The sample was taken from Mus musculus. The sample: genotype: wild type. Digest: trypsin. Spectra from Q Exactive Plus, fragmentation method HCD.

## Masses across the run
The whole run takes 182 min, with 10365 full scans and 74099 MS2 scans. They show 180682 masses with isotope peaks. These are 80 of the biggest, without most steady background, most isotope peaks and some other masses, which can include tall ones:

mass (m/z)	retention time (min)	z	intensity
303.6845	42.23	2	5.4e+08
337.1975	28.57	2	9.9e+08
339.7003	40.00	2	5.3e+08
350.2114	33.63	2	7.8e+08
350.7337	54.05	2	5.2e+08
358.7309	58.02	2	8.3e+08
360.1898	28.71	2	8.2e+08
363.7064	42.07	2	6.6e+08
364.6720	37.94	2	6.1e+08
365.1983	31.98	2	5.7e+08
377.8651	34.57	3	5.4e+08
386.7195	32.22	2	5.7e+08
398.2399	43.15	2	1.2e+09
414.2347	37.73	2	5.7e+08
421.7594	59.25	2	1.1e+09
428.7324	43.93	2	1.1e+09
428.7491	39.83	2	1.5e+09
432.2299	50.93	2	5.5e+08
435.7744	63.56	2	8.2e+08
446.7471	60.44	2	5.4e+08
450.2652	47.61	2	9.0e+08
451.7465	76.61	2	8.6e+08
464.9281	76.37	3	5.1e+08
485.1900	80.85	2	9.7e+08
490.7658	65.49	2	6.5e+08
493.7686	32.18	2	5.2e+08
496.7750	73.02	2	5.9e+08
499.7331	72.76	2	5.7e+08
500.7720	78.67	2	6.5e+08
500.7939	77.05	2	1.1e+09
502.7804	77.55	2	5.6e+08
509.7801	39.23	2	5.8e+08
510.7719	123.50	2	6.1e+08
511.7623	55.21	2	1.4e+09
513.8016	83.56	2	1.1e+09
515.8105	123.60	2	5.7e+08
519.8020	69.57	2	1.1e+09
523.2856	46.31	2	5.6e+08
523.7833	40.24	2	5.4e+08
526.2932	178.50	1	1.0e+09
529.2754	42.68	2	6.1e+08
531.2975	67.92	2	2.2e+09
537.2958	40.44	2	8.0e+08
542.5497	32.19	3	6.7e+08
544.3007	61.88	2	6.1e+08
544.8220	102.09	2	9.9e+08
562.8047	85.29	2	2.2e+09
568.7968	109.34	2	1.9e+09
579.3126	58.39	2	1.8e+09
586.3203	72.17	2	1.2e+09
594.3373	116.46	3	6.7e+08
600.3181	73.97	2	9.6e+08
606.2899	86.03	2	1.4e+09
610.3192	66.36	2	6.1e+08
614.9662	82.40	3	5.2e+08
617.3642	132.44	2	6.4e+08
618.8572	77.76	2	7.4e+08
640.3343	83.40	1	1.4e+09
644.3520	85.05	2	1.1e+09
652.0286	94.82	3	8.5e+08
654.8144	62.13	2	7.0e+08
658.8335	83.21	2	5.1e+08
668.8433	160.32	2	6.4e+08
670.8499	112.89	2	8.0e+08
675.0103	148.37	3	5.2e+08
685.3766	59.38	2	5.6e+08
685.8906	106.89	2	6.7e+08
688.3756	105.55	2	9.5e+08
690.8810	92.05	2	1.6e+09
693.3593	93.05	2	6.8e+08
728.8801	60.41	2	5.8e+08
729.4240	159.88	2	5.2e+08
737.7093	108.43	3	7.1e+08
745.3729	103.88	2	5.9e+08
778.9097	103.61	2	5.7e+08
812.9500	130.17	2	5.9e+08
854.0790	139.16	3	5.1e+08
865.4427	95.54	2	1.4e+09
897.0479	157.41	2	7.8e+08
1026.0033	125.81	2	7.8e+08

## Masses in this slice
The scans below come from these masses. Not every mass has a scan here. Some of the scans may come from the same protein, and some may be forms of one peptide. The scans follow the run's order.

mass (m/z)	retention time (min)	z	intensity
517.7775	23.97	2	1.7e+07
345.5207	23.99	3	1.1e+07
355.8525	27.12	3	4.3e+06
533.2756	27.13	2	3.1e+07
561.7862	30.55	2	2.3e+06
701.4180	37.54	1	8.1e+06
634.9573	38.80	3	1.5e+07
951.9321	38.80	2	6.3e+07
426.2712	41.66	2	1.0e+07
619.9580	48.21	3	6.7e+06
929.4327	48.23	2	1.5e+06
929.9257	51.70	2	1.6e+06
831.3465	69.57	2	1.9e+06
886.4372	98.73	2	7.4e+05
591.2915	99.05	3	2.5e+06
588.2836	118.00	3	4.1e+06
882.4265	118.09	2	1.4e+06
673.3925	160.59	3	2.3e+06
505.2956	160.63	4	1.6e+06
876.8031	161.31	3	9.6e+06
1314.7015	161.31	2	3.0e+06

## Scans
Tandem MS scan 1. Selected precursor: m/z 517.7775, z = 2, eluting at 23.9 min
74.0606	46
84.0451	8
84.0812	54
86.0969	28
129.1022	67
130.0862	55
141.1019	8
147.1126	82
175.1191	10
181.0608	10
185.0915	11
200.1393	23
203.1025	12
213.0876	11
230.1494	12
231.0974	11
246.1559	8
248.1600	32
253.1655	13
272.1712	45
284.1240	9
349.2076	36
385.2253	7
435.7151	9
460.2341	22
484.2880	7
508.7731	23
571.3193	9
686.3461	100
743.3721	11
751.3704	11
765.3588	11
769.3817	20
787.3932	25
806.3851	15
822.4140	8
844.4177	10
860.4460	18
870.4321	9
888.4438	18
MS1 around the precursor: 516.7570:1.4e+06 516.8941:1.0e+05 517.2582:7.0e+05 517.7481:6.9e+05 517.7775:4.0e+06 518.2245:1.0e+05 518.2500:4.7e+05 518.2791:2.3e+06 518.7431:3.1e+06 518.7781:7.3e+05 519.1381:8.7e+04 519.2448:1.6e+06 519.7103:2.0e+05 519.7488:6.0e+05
Hits: {"IRN(+0.98)VSDTTK": "98%"}
Assigned peaks: 147.1126 = y1, 248.1600 = y2, 349.2076 = y3, 765.3588 = y7, 484.2880 = b4, 571.3193 = b5, 686.3461 = b6, 787.3932 = b7, 888.4438 = b8, 129.1022 = y1-H2O, 130.0862 = y1-NH3, 230.1494 = y2-H2O, 253.1655 = b2-NH3, 769.3817 = b7-H2O, 870.4321 = b8-H2O, 435.7151 = b8-H2O++, 860.4460 = a8, 508.7731 = parent-H2O++, 185.0915 = int(TT-H2O), 203.1025 = int(TT), 74.0606 = T immonium, 84.0812 = K-NH3 immonium, 86.0969 = L/I immonium

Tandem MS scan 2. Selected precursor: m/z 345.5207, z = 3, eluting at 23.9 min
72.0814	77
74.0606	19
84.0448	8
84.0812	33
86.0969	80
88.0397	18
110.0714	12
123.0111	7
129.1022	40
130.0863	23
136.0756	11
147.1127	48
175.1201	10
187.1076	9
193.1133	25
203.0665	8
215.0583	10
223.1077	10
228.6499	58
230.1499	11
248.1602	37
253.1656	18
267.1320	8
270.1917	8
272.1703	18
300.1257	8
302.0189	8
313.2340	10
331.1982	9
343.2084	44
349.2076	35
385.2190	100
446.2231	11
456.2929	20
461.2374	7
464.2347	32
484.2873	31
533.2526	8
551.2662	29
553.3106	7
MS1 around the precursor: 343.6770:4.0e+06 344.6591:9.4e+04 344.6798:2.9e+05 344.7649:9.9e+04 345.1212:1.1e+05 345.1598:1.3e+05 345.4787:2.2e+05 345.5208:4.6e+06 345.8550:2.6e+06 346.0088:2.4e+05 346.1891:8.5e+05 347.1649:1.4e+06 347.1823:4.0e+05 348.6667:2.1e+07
The same neutral mass as scan 1, at another charge and at about the same time. Shared peaks include scan 1's b4, y1, y2 and y3.
Hits: {"IRN(+0.98)VSDTTK": "99%"}
Assigned peaks: 147.1127 = y1, 74.0606 = y1++, 248.1602 = y2, 349.2076 = y3, 464.2347 = y4, 551.2662 = y5, 461.2374 = y8++, 270.1917 = b2, 385.2190 = b3, 193.1133 = b3++, 484.2873 = b4, 129.1022 = y1-H2O, 130.0863 = y1-NH3, 230.1499 = y2-H2O, 331.1982 = y3-H2O, 446.2231 = y4-H2O, 533.2526 = y5-H2O, 267.1320 = y5-H2O++, 253.1656 = b2-NH3, 553.3106 = b5-H2O, 456.2929 = a4, 187.1076 = int(VS), 203.0665 = int(SD), 72.0814 = V immonium, 84.0812 = K-NH3 immonium, 86.0969 = L/I immonium, 88.0397 = D immonium

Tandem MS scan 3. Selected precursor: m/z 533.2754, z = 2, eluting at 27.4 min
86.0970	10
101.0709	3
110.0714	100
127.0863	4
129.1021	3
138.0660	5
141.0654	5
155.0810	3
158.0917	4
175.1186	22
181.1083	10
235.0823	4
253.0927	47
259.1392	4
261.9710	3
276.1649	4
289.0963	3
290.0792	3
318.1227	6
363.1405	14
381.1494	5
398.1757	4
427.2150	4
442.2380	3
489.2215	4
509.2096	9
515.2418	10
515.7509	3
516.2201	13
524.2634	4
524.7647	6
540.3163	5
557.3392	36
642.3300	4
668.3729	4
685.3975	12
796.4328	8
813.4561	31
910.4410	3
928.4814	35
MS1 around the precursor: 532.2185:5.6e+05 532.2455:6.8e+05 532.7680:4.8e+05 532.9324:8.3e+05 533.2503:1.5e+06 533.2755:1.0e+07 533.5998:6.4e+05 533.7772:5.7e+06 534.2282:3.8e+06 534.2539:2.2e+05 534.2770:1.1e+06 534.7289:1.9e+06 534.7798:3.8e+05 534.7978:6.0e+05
Hits: {"HDQQPAITR": "99%"}
Assigned peaks: 175.1186 = y1, 276.1649 = y2, 557.3392 = y5, 685.3975 = y6, 813.4561 = y7, 928.4814 = y8, 253.0927 = b2, 381.1494 = b3, 509.2096 = b4, 158.0917 = y1-NH3, 259.1392 = y2-NH3, 540.3163 = y5-NH3, 668.3729 = y6-NH3, 796.4328 = y7-NH3, 235.0823 = b2-H2O, 363.1405 = b3-H2O, 524.2634 = parent-H2O++, 524.7647 = parent-NH3++, 86.0970 = L/I immonium, 101.0709 = Q immonium, 110.0714 = H immonium

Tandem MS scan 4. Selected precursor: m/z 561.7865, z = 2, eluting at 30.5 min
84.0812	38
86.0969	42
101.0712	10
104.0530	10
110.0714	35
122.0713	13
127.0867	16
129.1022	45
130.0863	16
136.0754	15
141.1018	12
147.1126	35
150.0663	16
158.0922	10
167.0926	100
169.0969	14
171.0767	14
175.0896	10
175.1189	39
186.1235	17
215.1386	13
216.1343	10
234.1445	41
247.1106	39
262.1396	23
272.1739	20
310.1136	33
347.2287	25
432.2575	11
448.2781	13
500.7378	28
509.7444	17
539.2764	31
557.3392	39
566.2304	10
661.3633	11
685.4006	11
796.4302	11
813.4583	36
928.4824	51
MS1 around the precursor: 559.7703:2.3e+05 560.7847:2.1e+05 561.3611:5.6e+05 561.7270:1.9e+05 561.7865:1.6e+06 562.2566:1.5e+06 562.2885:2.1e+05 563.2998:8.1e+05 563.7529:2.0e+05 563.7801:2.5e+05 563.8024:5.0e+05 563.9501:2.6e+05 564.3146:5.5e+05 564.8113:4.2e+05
Compared with scan 3, this peptide measures about 57.02 Da heavier. The peaks in common include scan 3's y1, y5, y6, y7 and y8. Moved by the same mass: that scan's b2 to 310.1136, b4 to 566.2304.
Hits: {"H(+57.02)DQQPAITR": "65%", "(+57.02)-HDQQPAITR": "20%"}
Localization is not certain.
Assigned peaks for the first candidate: 175.1189 = y1, 557.3392 = y5, 685.4006 = y6, 813.4583 = y7, 928.4824 = y8, 310.1136 = b2, 566.2304 = b4, 158.0922 = y1-NH3, 796.4302 = y7-NH3, 167.0926 = a1, 141.1018 = int(PA-CO), 169.0969 = int(PA), 215.1386 = int(IT), 86.0969 = L/I immonium, 101.0712 = Q immonium, 110.0714 = H immonium

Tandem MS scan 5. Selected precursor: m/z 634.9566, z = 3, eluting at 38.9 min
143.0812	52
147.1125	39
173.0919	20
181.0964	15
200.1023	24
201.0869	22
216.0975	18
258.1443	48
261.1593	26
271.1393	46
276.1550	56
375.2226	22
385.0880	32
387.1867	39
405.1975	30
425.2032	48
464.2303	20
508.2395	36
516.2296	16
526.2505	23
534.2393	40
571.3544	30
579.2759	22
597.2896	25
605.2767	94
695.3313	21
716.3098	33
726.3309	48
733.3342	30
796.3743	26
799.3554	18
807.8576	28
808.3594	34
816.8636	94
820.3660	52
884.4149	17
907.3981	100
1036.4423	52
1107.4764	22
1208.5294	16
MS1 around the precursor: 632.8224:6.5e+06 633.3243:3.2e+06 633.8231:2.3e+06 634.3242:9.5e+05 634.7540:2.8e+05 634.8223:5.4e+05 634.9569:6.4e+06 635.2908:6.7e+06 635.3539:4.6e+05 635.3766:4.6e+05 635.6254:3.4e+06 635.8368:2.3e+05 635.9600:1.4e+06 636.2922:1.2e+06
Hits: {"AAQPPTETAESSQAEEEK": "99%"}
Assigned peaks: 147.1125 = y1, 276.1550 = y2, 405.1975 = y3, 534.2393 = y4, 605.2767 = y5, 733.3342 = y6, 820.3660 = y7, 907.3981 = y8, 1036.4423 = y9, 1107.4764 = y10, 1208.5294 = y11, 816.8636 = y15++, 143.0812 = b2, 271.1393 = b3, 695.3313 = b7, 796.3743 = b8, 258.1443 = y2-H2O, 387.1867 = y3-H2O, 516.2296 = y4-H2O, 716.3098 = y6-NH3, 807.8576 = y15-H2O++, 173.0919 = int(TA), 200.1023 = int(AQ), 201.0869 = int(AE), 216.0975 = int(SQ), 425.2032 = int(PPTE), 526.2505 = int(PPTET), 597.2896 = int(PPTETA), 808.3594 = y15-H2O++ M+1

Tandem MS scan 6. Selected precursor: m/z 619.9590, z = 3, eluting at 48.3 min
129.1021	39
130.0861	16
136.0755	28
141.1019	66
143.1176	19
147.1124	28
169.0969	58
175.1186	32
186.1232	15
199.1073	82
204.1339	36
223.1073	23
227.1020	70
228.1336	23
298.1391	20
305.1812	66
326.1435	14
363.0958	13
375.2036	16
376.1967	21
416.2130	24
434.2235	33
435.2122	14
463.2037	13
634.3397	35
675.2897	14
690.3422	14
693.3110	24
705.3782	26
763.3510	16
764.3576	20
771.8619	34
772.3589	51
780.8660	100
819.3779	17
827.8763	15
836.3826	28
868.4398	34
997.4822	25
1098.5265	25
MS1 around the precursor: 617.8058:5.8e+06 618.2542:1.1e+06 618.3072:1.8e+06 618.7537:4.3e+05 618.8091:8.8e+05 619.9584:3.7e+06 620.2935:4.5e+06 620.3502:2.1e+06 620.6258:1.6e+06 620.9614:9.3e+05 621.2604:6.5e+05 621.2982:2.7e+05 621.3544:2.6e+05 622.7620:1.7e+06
Hits: {"APEPNNHTEYASIETGK": "99%"}
Assigned peaks: 147.1124 = y1, 204.1339 = y2, 305.1812 = y3, 434.2235 = y4, 634.3397 = y6, 705.3782 = y7, 868.4398 = y8, 997.4822 = y9, 1098.5265 = y10, 780.8660 = y14++, 169.0969 = b2, 298.1391 = b3, 827.8763 = b15++, 129.1021 = y1-H2O, 130.0861 = y1-NH3, 186.1232 = y2-H2O, 416.2130 = y4-H2O, 771.8619 = y14-H2O++, 772.3589 = y14-NH3++, 836.3826 = y15-H2O++, 141.1019 = a2, 199.1073 = int(PE-CO), 227.1020 = int(PE), 326.1435 = int(PNN), 463.2037 = int(PNNH), 136.0755 = Y immonium

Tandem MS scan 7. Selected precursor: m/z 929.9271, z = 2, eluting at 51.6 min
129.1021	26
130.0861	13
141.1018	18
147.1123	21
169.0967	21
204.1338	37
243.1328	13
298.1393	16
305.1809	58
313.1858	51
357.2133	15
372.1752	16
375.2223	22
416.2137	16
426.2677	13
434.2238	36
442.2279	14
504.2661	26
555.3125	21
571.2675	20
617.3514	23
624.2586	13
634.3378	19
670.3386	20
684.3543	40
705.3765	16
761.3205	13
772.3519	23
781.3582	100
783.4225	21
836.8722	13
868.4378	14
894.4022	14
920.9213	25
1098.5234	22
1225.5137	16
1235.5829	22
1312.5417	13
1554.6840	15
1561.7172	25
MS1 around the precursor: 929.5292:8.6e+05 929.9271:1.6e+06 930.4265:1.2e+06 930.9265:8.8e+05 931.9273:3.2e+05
Relative to scan 6, the neutral mass is about 0.98 Da heavier. Recurring here: scan 6's y1, y2, y3, y4, y6, y7, y8 and y10. Moved by the same mass, divided by the ion's charge: scan 6's y14++ to 781.3582.
Hits: {"APEPNN(+0.98)HTEYASIETGK": "55%", "APEPN(+0.98)NHTEYASIETGK": "40%"}
Localization is not certain.
Assigned peaks for the first candidate: 147.1123 = y1, 204.1338 = y2, 305.1809 = y3, 434.2238 = y4, 634.3378 = y6, 705.3765 = y7, 868.4378 = y8, 1098.5234 = y10, 1235.5829 = y11, 1561.7172 = y14, 781.3582 = y14++, 894.4022 = y16++, 169.0967 = b2, 298.1393 = b3, 624.2586 = b6, 761.3205 = b7, 1225.5137 = b11, 1312.5417 = b12, 129.1021 = y1-H2O, 130.0861 = y1-NH3, 416.2137 = y4-H2O, 772.3519 = y14-H2O++, 836.8722 = y15-H2O++, 141.1018 = a2, 920.9213 = parent-H2O++, 243.1328 = int(IE)

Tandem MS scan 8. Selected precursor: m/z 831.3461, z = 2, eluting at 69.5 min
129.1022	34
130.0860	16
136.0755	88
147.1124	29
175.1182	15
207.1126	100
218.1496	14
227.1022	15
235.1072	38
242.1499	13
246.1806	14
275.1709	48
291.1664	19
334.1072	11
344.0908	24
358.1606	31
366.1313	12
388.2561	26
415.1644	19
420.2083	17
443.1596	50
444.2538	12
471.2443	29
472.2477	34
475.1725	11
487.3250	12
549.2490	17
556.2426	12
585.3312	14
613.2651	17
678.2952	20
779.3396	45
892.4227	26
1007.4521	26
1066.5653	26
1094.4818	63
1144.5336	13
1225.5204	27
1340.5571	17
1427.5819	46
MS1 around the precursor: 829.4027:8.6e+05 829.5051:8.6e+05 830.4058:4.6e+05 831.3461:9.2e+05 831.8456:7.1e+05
Hits: {"AYSDMSDLTEEESGK": "99%"}
Assigned peaks: 147.1124 = y1, 291.1664 = y3, 420.2083 = y4, 549.2490 = y5, 678.2952 = y6, 779.3396 = y7, 892.4227 = y8, 1007.4521 = y9, 1094.4818 = y10, 1225.5204 = y11, 613.2651 = y11++, 1340.5571 = y12, 1427.5819 = y13, 235.1072 = b2, 129.1022 = y1-H2O, 130.0860 = y1-NH3, 207.1126 = a2, 334.1072 = int(SDM), 366.1313 = int(YSD), 136.0755 = Y immonium

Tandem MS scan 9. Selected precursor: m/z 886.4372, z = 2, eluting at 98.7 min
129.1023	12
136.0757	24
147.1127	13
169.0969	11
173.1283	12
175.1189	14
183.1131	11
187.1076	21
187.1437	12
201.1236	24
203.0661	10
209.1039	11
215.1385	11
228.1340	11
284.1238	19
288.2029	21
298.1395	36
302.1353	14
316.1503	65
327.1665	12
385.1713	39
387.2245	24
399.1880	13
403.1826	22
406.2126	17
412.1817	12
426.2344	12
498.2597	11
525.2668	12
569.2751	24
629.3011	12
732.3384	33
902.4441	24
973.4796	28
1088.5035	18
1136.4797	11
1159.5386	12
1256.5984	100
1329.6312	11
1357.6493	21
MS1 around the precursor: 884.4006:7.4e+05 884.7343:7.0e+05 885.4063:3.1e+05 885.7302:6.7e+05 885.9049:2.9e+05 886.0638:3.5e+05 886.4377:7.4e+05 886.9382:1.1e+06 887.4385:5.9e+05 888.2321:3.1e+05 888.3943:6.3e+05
Hits: {"ISN(+0.98)VTPADAGIYYC(+57.02)VK": "99%"}
Assigned peaks: 147.1127 = y1, 406.2126 = y3, 569.2751 = y4, 732.3384 = y5, 902.4441 = y7, 973.4796 = y8, 1088.5035 = y9, 1159.5386 = y10, 1256.5984 = y11, 1357.6493 = y12, 201.1236 = b2, 316.1503 = b3, 129.1023 = y1-H2O, 183.1131 = b2-H2O, 298.1395 = b3-H2O, 498.2597 = b5-H2O, 173.1283 = a2, 169.0969 = int(PA), 203.0661 = int(SN(+0.98)), 284.1238 = int(PAD), 302.1353 = int(SN(+0.98)V), 385.1713 = int(TPAD), 403.1826 = int(SN(+0.98)VT), 412.1817 = int(PADAG), 525.2668 = int(PADAGI), 136.0757 = Y immonium

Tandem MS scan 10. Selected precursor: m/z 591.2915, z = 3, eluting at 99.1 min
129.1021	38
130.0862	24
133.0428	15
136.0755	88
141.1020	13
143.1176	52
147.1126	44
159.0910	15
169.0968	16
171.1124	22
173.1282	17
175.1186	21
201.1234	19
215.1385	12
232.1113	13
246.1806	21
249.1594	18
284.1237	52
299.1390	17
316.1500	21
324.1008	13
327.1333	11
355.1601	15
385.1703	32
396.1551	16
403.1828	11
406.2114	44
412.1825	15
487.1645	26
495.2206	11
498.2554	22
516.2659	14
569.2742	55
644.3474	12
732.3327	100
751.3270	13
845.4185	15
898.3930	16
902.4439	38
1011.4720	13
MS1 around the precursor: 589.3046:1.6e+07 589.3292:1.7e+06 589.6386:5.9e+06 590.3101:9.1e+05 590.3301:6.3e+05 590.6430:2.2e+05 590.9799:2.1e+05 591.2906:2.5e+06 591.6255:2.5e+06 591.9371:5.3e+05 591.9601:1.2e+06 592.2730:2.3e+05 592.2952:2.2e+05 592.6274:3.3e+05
The same neutral mass as scan 9, at another charge and at about the same time. Shared peaks include scan 9's b2, b3, y1, y3, y4, y5 and y7.
Hits: {"ISN(+0.98)VTPADAGIYYC(+57.02)VK": "98%"}
Assigned peaks: 147.1126 = y1, 246.1806 = y2, 406.2114 = y3, 569.2742 = y4, 732.3327 = y5, 845.4185 = y6, 902.4439 = y7, 201.1234 = b2, 316.1500 = b3, 516.2659 = b5, 129.1021 = y1-H2O, 130.0862 = y1-NH3, 498.2554 = b5-H2O, 173.1282 = a2, 141.1020 = int(PA-CO), 143.1176 = int(GI-CO), 169.0968 = int(PA), 171.1124 = int(GI), 284.1237 = int(PAD), 299.1390 = int(YY-CO), 324.1008 = int(YC(+57.02)), 327.1333 = int(YY), 355.1601 = int(PADA), 385.1703 = int(TPAD), 403.1828 = int(SN(+0.98)VT), 412.1825 = int(PADAG), 487.1645 = int(YYC(+57.02)), 133.0428 = C(cam) immonium, 136.0755 = Y immonium

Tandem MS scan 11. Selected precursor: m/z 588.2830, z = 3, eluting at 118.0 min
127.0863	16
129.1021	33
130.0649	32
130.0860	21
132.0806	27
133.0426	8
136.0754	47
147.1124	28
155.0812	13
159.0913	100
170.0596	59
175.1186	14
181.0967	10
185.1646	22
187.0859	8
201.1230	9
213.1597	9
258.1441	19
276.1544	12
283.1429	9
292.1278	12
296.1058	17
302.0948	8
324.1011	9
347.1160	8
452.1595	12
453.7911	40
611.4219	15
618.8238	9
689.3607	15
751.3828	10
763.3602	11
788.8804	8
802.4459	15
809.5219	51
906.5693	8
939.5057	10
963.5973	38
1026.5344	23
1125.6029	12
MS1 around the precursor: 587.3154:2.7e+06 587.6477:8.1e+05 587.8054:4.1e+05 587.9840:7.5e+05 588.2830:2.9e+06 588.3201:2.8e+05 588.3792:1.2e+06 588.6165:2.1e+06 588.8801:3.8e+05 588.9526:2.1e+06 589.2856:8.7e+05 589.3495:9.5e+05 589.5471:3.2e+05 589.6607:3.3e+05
Hits: {"WC(+57.02)YQVSHLNWLEK": "99%"}
Assigned peaks: 147.1124 = y1, 276.1544 = y2, 689.3607 = y5, 802.4459 = y6, 939.5057 = y7, 1026.5344 = y8, 1125.6029 = y9, 788.8804 = y12++, 347.1160 = b2, 129.1021 = y1-H2O, 130.0860 = y1-NH3, 258.1441 = y2-H2O, 618.8238 = y10-NH3++, 452.1595 = int(C(+57.02)YQ), 133.0426 = C(cam) immonium, 136.0754 = Y immonium, 159.0913 = W immonium

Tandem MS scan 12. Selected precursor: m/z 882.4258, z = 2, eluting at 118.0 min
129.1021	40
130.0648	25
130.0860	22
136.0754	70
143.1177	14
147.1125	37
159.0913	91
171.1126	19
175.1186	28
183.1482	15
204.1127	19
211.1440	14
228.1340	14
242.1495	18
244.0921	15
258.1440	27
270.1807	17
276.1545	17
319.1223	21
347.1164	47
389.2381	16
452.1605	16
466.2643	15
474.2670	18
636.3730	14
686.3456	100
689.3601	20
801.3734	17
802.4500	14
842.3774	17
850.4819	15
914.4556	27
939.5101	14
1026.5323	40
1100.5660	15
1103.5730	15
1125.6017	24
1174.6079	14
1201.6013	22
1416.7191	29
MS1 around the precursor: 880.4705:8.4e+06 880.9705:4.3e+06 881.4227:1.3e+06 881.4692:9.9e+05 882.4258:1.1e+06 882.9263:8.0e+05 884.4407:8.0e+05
Hits: {"WC(+57.02)YQVSHLNWLEK as its M+1 isotope": "99%"}
Assigned peaks: 147.1125 = y1, 276.1545 = y2, 389.2381 = y3, 689.3601 = y5, 802.4500 = y6, 939.5101 = y7, 1026.5323 = y8, 1125.6017 = y9, 1416.7191 = y11, 347.1164 = b2, 129.1021 = y1-H2O, 130.0860 = y1-NH3, 258.1440 = y2-H2O, 319.1223 = a2, 228.1340 = int(QV), 452.1605 = int(C(+57.02)YQ), 136.0754 = Y immonium, 159.0913 = W immonium

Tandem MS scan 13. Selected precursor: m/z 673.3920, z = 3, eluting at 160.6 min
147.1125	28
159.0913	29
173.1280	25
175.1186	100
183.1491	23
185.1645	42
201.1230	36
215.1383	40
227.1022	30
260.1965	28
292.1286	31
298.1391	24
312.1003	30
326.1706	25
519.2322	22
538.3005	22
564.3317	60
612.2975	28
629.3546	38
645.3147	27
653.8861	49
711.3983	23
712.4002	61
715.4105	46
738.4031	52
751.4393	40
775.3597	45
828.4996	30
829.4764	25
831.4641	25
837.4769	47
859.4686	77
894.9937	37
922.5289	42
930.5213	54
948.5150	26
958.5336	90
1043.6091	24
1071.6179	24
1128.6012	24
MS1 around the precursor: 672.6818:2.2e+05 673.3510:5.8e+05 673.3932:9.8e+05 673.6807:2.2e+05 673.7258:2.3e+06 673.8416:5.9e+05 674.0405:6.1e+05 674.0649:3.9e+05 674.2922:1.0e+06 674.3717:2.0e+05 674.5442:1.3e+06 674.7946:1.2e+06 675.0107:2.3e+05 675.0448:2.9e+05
Hits: {"VLDRLDFVLTSLMALRR": "90%"}
Assigned peaks: 175.1186 = y1, 653.8861 = y11++, 711.3983 = y12++, 564.3317 = y14+++, 712.4002 = b6, 859.4686 = b7, 958.5336 = b8, 1071.6179 = b9, 922.5289 = b16++, 629.3546 = y5-NH3, 829.4764 = y7-NH3, 930.5213 = y8-NH3, 1043.6091 = y9-NH3, 837.4769 = y14-NH3++, 894.9937 = y15-NH3++, 185.1645 = a2, 173.1280 = int(SL-CO), 201.1230 = int(SL), 215.1383 = int(LT)

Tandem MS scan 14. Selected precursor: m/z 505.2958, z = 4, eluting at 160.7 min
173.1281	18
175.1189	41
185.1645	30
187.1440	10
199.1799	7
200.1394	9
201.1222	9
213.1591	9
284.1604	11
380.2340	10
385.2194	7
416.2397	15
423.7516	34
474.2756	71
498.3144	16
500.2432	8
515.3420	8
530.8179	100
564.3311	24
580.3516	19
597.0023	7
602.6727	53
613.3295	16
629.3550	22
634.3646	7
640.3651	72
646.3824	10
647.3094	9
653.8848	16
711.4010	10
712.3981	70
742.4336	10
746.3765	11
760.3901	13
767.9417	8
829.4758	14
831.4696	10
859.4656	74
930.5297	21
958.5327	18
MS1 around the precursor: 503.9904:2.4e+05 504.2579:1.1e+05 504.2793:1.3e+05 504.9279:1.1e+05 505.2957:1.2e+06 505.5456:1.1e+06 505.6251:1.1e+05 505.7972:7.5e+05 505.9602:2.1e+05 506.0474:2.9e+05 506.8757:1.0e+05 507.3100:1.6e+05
The same neutral mass as scan 13, at another charge and at about the same time. Shared peaks include that scan's b6, b7, b8, y1, y11++, y12++ and y14+++.
Hits: {"VLDRLDFVLTSLMALRR": "99%"}
Assigned peaks: 175.1189 = y1, 515.3420 = y4, 646.3824 = y5, 380.2340 = y6++, 423.7516 = y7++, 474.2756 = y8++, 530.8179 = y9++, 580.3516 = y10++, 653.8848 = y11++, 711.4010 = y12++, 767.9417 = y13++, 564.3311 = y14+++, 602.6727 = y15+++, 640.3651 = y16+++, 213.1591 = b2, 712.3981 = b6, 859.4656 = b7, 958.5327 = b8, 498.3144 = y4-NH3, 629.3550 = y5-NH3, 742.4336 = y6-NH3, 829.4758 = y7-NH3, 185.1645 = a2, 831.4696 = a7, 173.1281 = int(SL-CO), 201.1222 = int(SL), 385.2194 = int(LDR), 500.2432 = int(DRLD)

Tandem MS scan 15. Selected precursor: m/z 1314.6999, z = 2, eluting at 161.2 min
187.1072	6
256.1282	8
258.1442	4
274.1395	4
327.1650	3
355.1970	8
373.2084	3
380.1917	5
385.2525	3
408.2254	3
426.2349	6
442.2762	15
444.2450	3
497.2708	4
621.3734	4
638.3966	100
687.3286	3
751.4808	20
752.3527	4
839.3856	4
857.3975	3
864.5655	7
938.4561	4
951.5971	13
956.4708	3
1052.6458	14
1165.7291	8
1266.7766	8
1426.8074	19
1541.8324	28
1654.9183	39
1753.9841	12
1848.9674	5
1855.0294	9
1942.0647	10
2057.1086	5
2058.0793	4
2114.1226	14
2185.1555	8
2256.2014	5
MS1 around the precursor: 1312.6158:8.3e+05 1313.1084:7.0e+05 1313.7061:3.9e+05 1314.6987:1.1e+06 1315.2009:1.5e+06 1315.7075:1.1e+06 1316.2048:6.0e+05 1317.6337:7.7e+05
Hits: {"SVSVAAGDSTVLN(+0.98)C(+57.02)TLTSLLPVGPIR": "99%"}
Assigned peaks: 385.2525 = y3, 442.2762 = y4, 638.3966 = y6, 751.4808 = y7, 864.5655 = y8, 951.5971 = y9, 1052.6458 = y10, 1165.7291 = y11, 1266.7766 = y12, 1426.8074 = y13, 1541.8324 = y14, 1654.9183 = y15, 1753.9841 = y16, 1855.0294 = y17, 1942.0647 = y18, 2057.1086 = y19, 2114.1226 = y20, 2185.1555 = y21, 2256.2014 = y22, 187.1072 = b2, 274.1395 = b3, 373.2084 = b4, 444.2450 = b5, 687.3286 = b8, 621.3734 = y6-NH3, 256.1282 = b3-H2O, 355.1970 = b4-H2O, 426.2349 = b5-H2O, 497.2708 = b6-H2O, 857.3975 = b10-H2O, 956.4708 = b11-H2O, 258.1442 = int(SVA)

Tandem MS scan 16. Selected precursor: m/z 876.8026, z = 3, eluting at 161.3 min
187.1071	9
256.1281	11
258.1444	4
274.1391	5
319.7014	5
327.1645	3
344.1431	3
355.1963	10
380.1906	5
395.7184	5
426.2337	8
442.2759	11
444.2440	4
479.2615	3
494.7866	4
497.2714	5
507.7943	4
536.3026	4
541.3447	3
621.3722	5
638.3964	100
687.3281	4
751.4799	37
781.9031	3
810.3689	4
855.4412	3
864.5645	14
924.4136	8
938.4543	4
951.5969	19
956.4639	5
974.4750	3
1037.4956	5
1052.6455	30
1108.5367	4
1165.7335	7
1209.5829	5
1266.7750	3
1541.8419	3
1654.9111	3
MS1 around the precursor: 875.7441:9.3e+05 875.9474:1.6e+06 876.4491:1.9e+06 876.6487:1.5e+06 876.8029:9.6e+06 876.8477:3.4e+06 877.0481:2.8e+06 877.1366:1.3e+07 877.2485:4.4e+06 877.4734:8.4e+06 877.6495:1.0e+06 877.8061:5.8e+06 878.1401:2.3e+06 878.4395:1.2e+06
Same neutral mass as scan 15, in a different charge state and at about the same time. The peaks in common include that scan's y7, y8, y9, y10, y11, y12, y14 and y15.
Hits: {"SVSVAAGDSTVLN(+0.98)C(+57.02)TLTSLLPVGPIR": "98%"}
Assigned peaks: 442.2759 = y4, 541.3447 = y5, 638.3964 = y6, 319.7014 = y6++, 751.4799 = y7, 864.5645 = y8, 951.5969 = y9, 1052.6455 = y10, 1165.7335 = y11, 1266.7750 = y12, 1541.8419 = y14, 1654.9111 = y15, 187.1071 = b2, 274.1391 = b3, 444.2440 = b5, 687.3281 = b8, 974.4750 = b11, 621.3722 = y6-NH3, 256.1281 = b3-H2O, 355.1963 = b4-H2O, 426.2337 = b5-H2O, 497.2714 = b6-H2O, 956.4639 = b11-H2O, 258.1444 = int(SVA)

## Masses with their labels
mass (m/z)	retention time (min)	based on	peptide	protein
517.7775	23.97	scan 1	IRN(+0.98)VSDTTK	Sirpa
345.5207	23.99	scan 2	IRN(+0.98)VSDTTK	Sirpa
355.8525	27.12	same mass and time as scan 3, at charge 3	HDQQPAITR	Sirpa
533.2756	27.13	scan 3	HDQQPAITR	Sirpa
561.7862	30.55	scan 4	H(+57.02)DQQPAITR (site uncertain)	Sirpa
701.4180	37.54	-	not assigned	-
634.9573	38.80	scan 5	AAQPPTETAESSQAEEEK	Gap43
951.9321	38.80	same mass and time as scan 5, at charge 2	AAQPPTETAESSQAEEEK	Gap43
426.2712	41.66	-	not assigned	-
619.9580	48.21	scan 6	APEPNNHTEYASIETGK	Sirpa
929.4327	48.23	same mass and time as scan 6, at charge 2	APEPNNHTEYASIETGK	Sirpa
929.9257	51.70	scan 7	APEPNN(+0.98)HTEYASIETGK (site uncertain)	Sirpa
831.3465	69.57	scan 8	AYSDMSDLTEEESGK	Rmdn3
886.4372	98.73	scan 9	ISN(+0.98)VTPADAGIYYC(+57.02)VK	Sirpa
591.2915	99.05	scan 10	ISN(+0.98)VTPADAGIYYC(+57.02)VK	Sirpa
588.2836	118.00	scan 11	WC(+57.02)YQVSHLNWLEK	Rmdn3
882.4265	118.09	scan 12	WC(+57.02)YQVSHLNWLEK as its M+1 isotope	Rmdn3
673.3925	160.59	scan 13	VLDRLDFVLTSLMALRR	Rmdn3
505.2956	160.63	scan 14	VLDRLDFVLTSLMALRR	Rmdn3
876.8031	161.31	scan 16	SVSVAAGDSTVLN(+0.98)C(+57.02)TLTSLLPVGPIR	Sirpa
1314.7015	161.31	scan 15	SVSVAAGDSTVLN(+0.98)C(+57.02)TLTSLLPVGPIR	Sirpa

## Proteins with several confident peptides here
- Scans 1, 2, 3, 4, 6, 7, 9, 10, 15 and 16: 5 peptides of Tyrosine-protein phosphatase non-receptor type substrate 1 (Sirpa, P97797). These scans cover residues 42-67, 90-98, 108-123, 336-344 and 455-471 of its 513 residues.
- Scans 8, 11, 12, 13 and 14: 3 peptides of Regulator of microtubule dynamics protein 3 (Rmdn3, Q3UJU9). These scans cover residues 90-106, 284-298 and 373-385 of its 470 residues.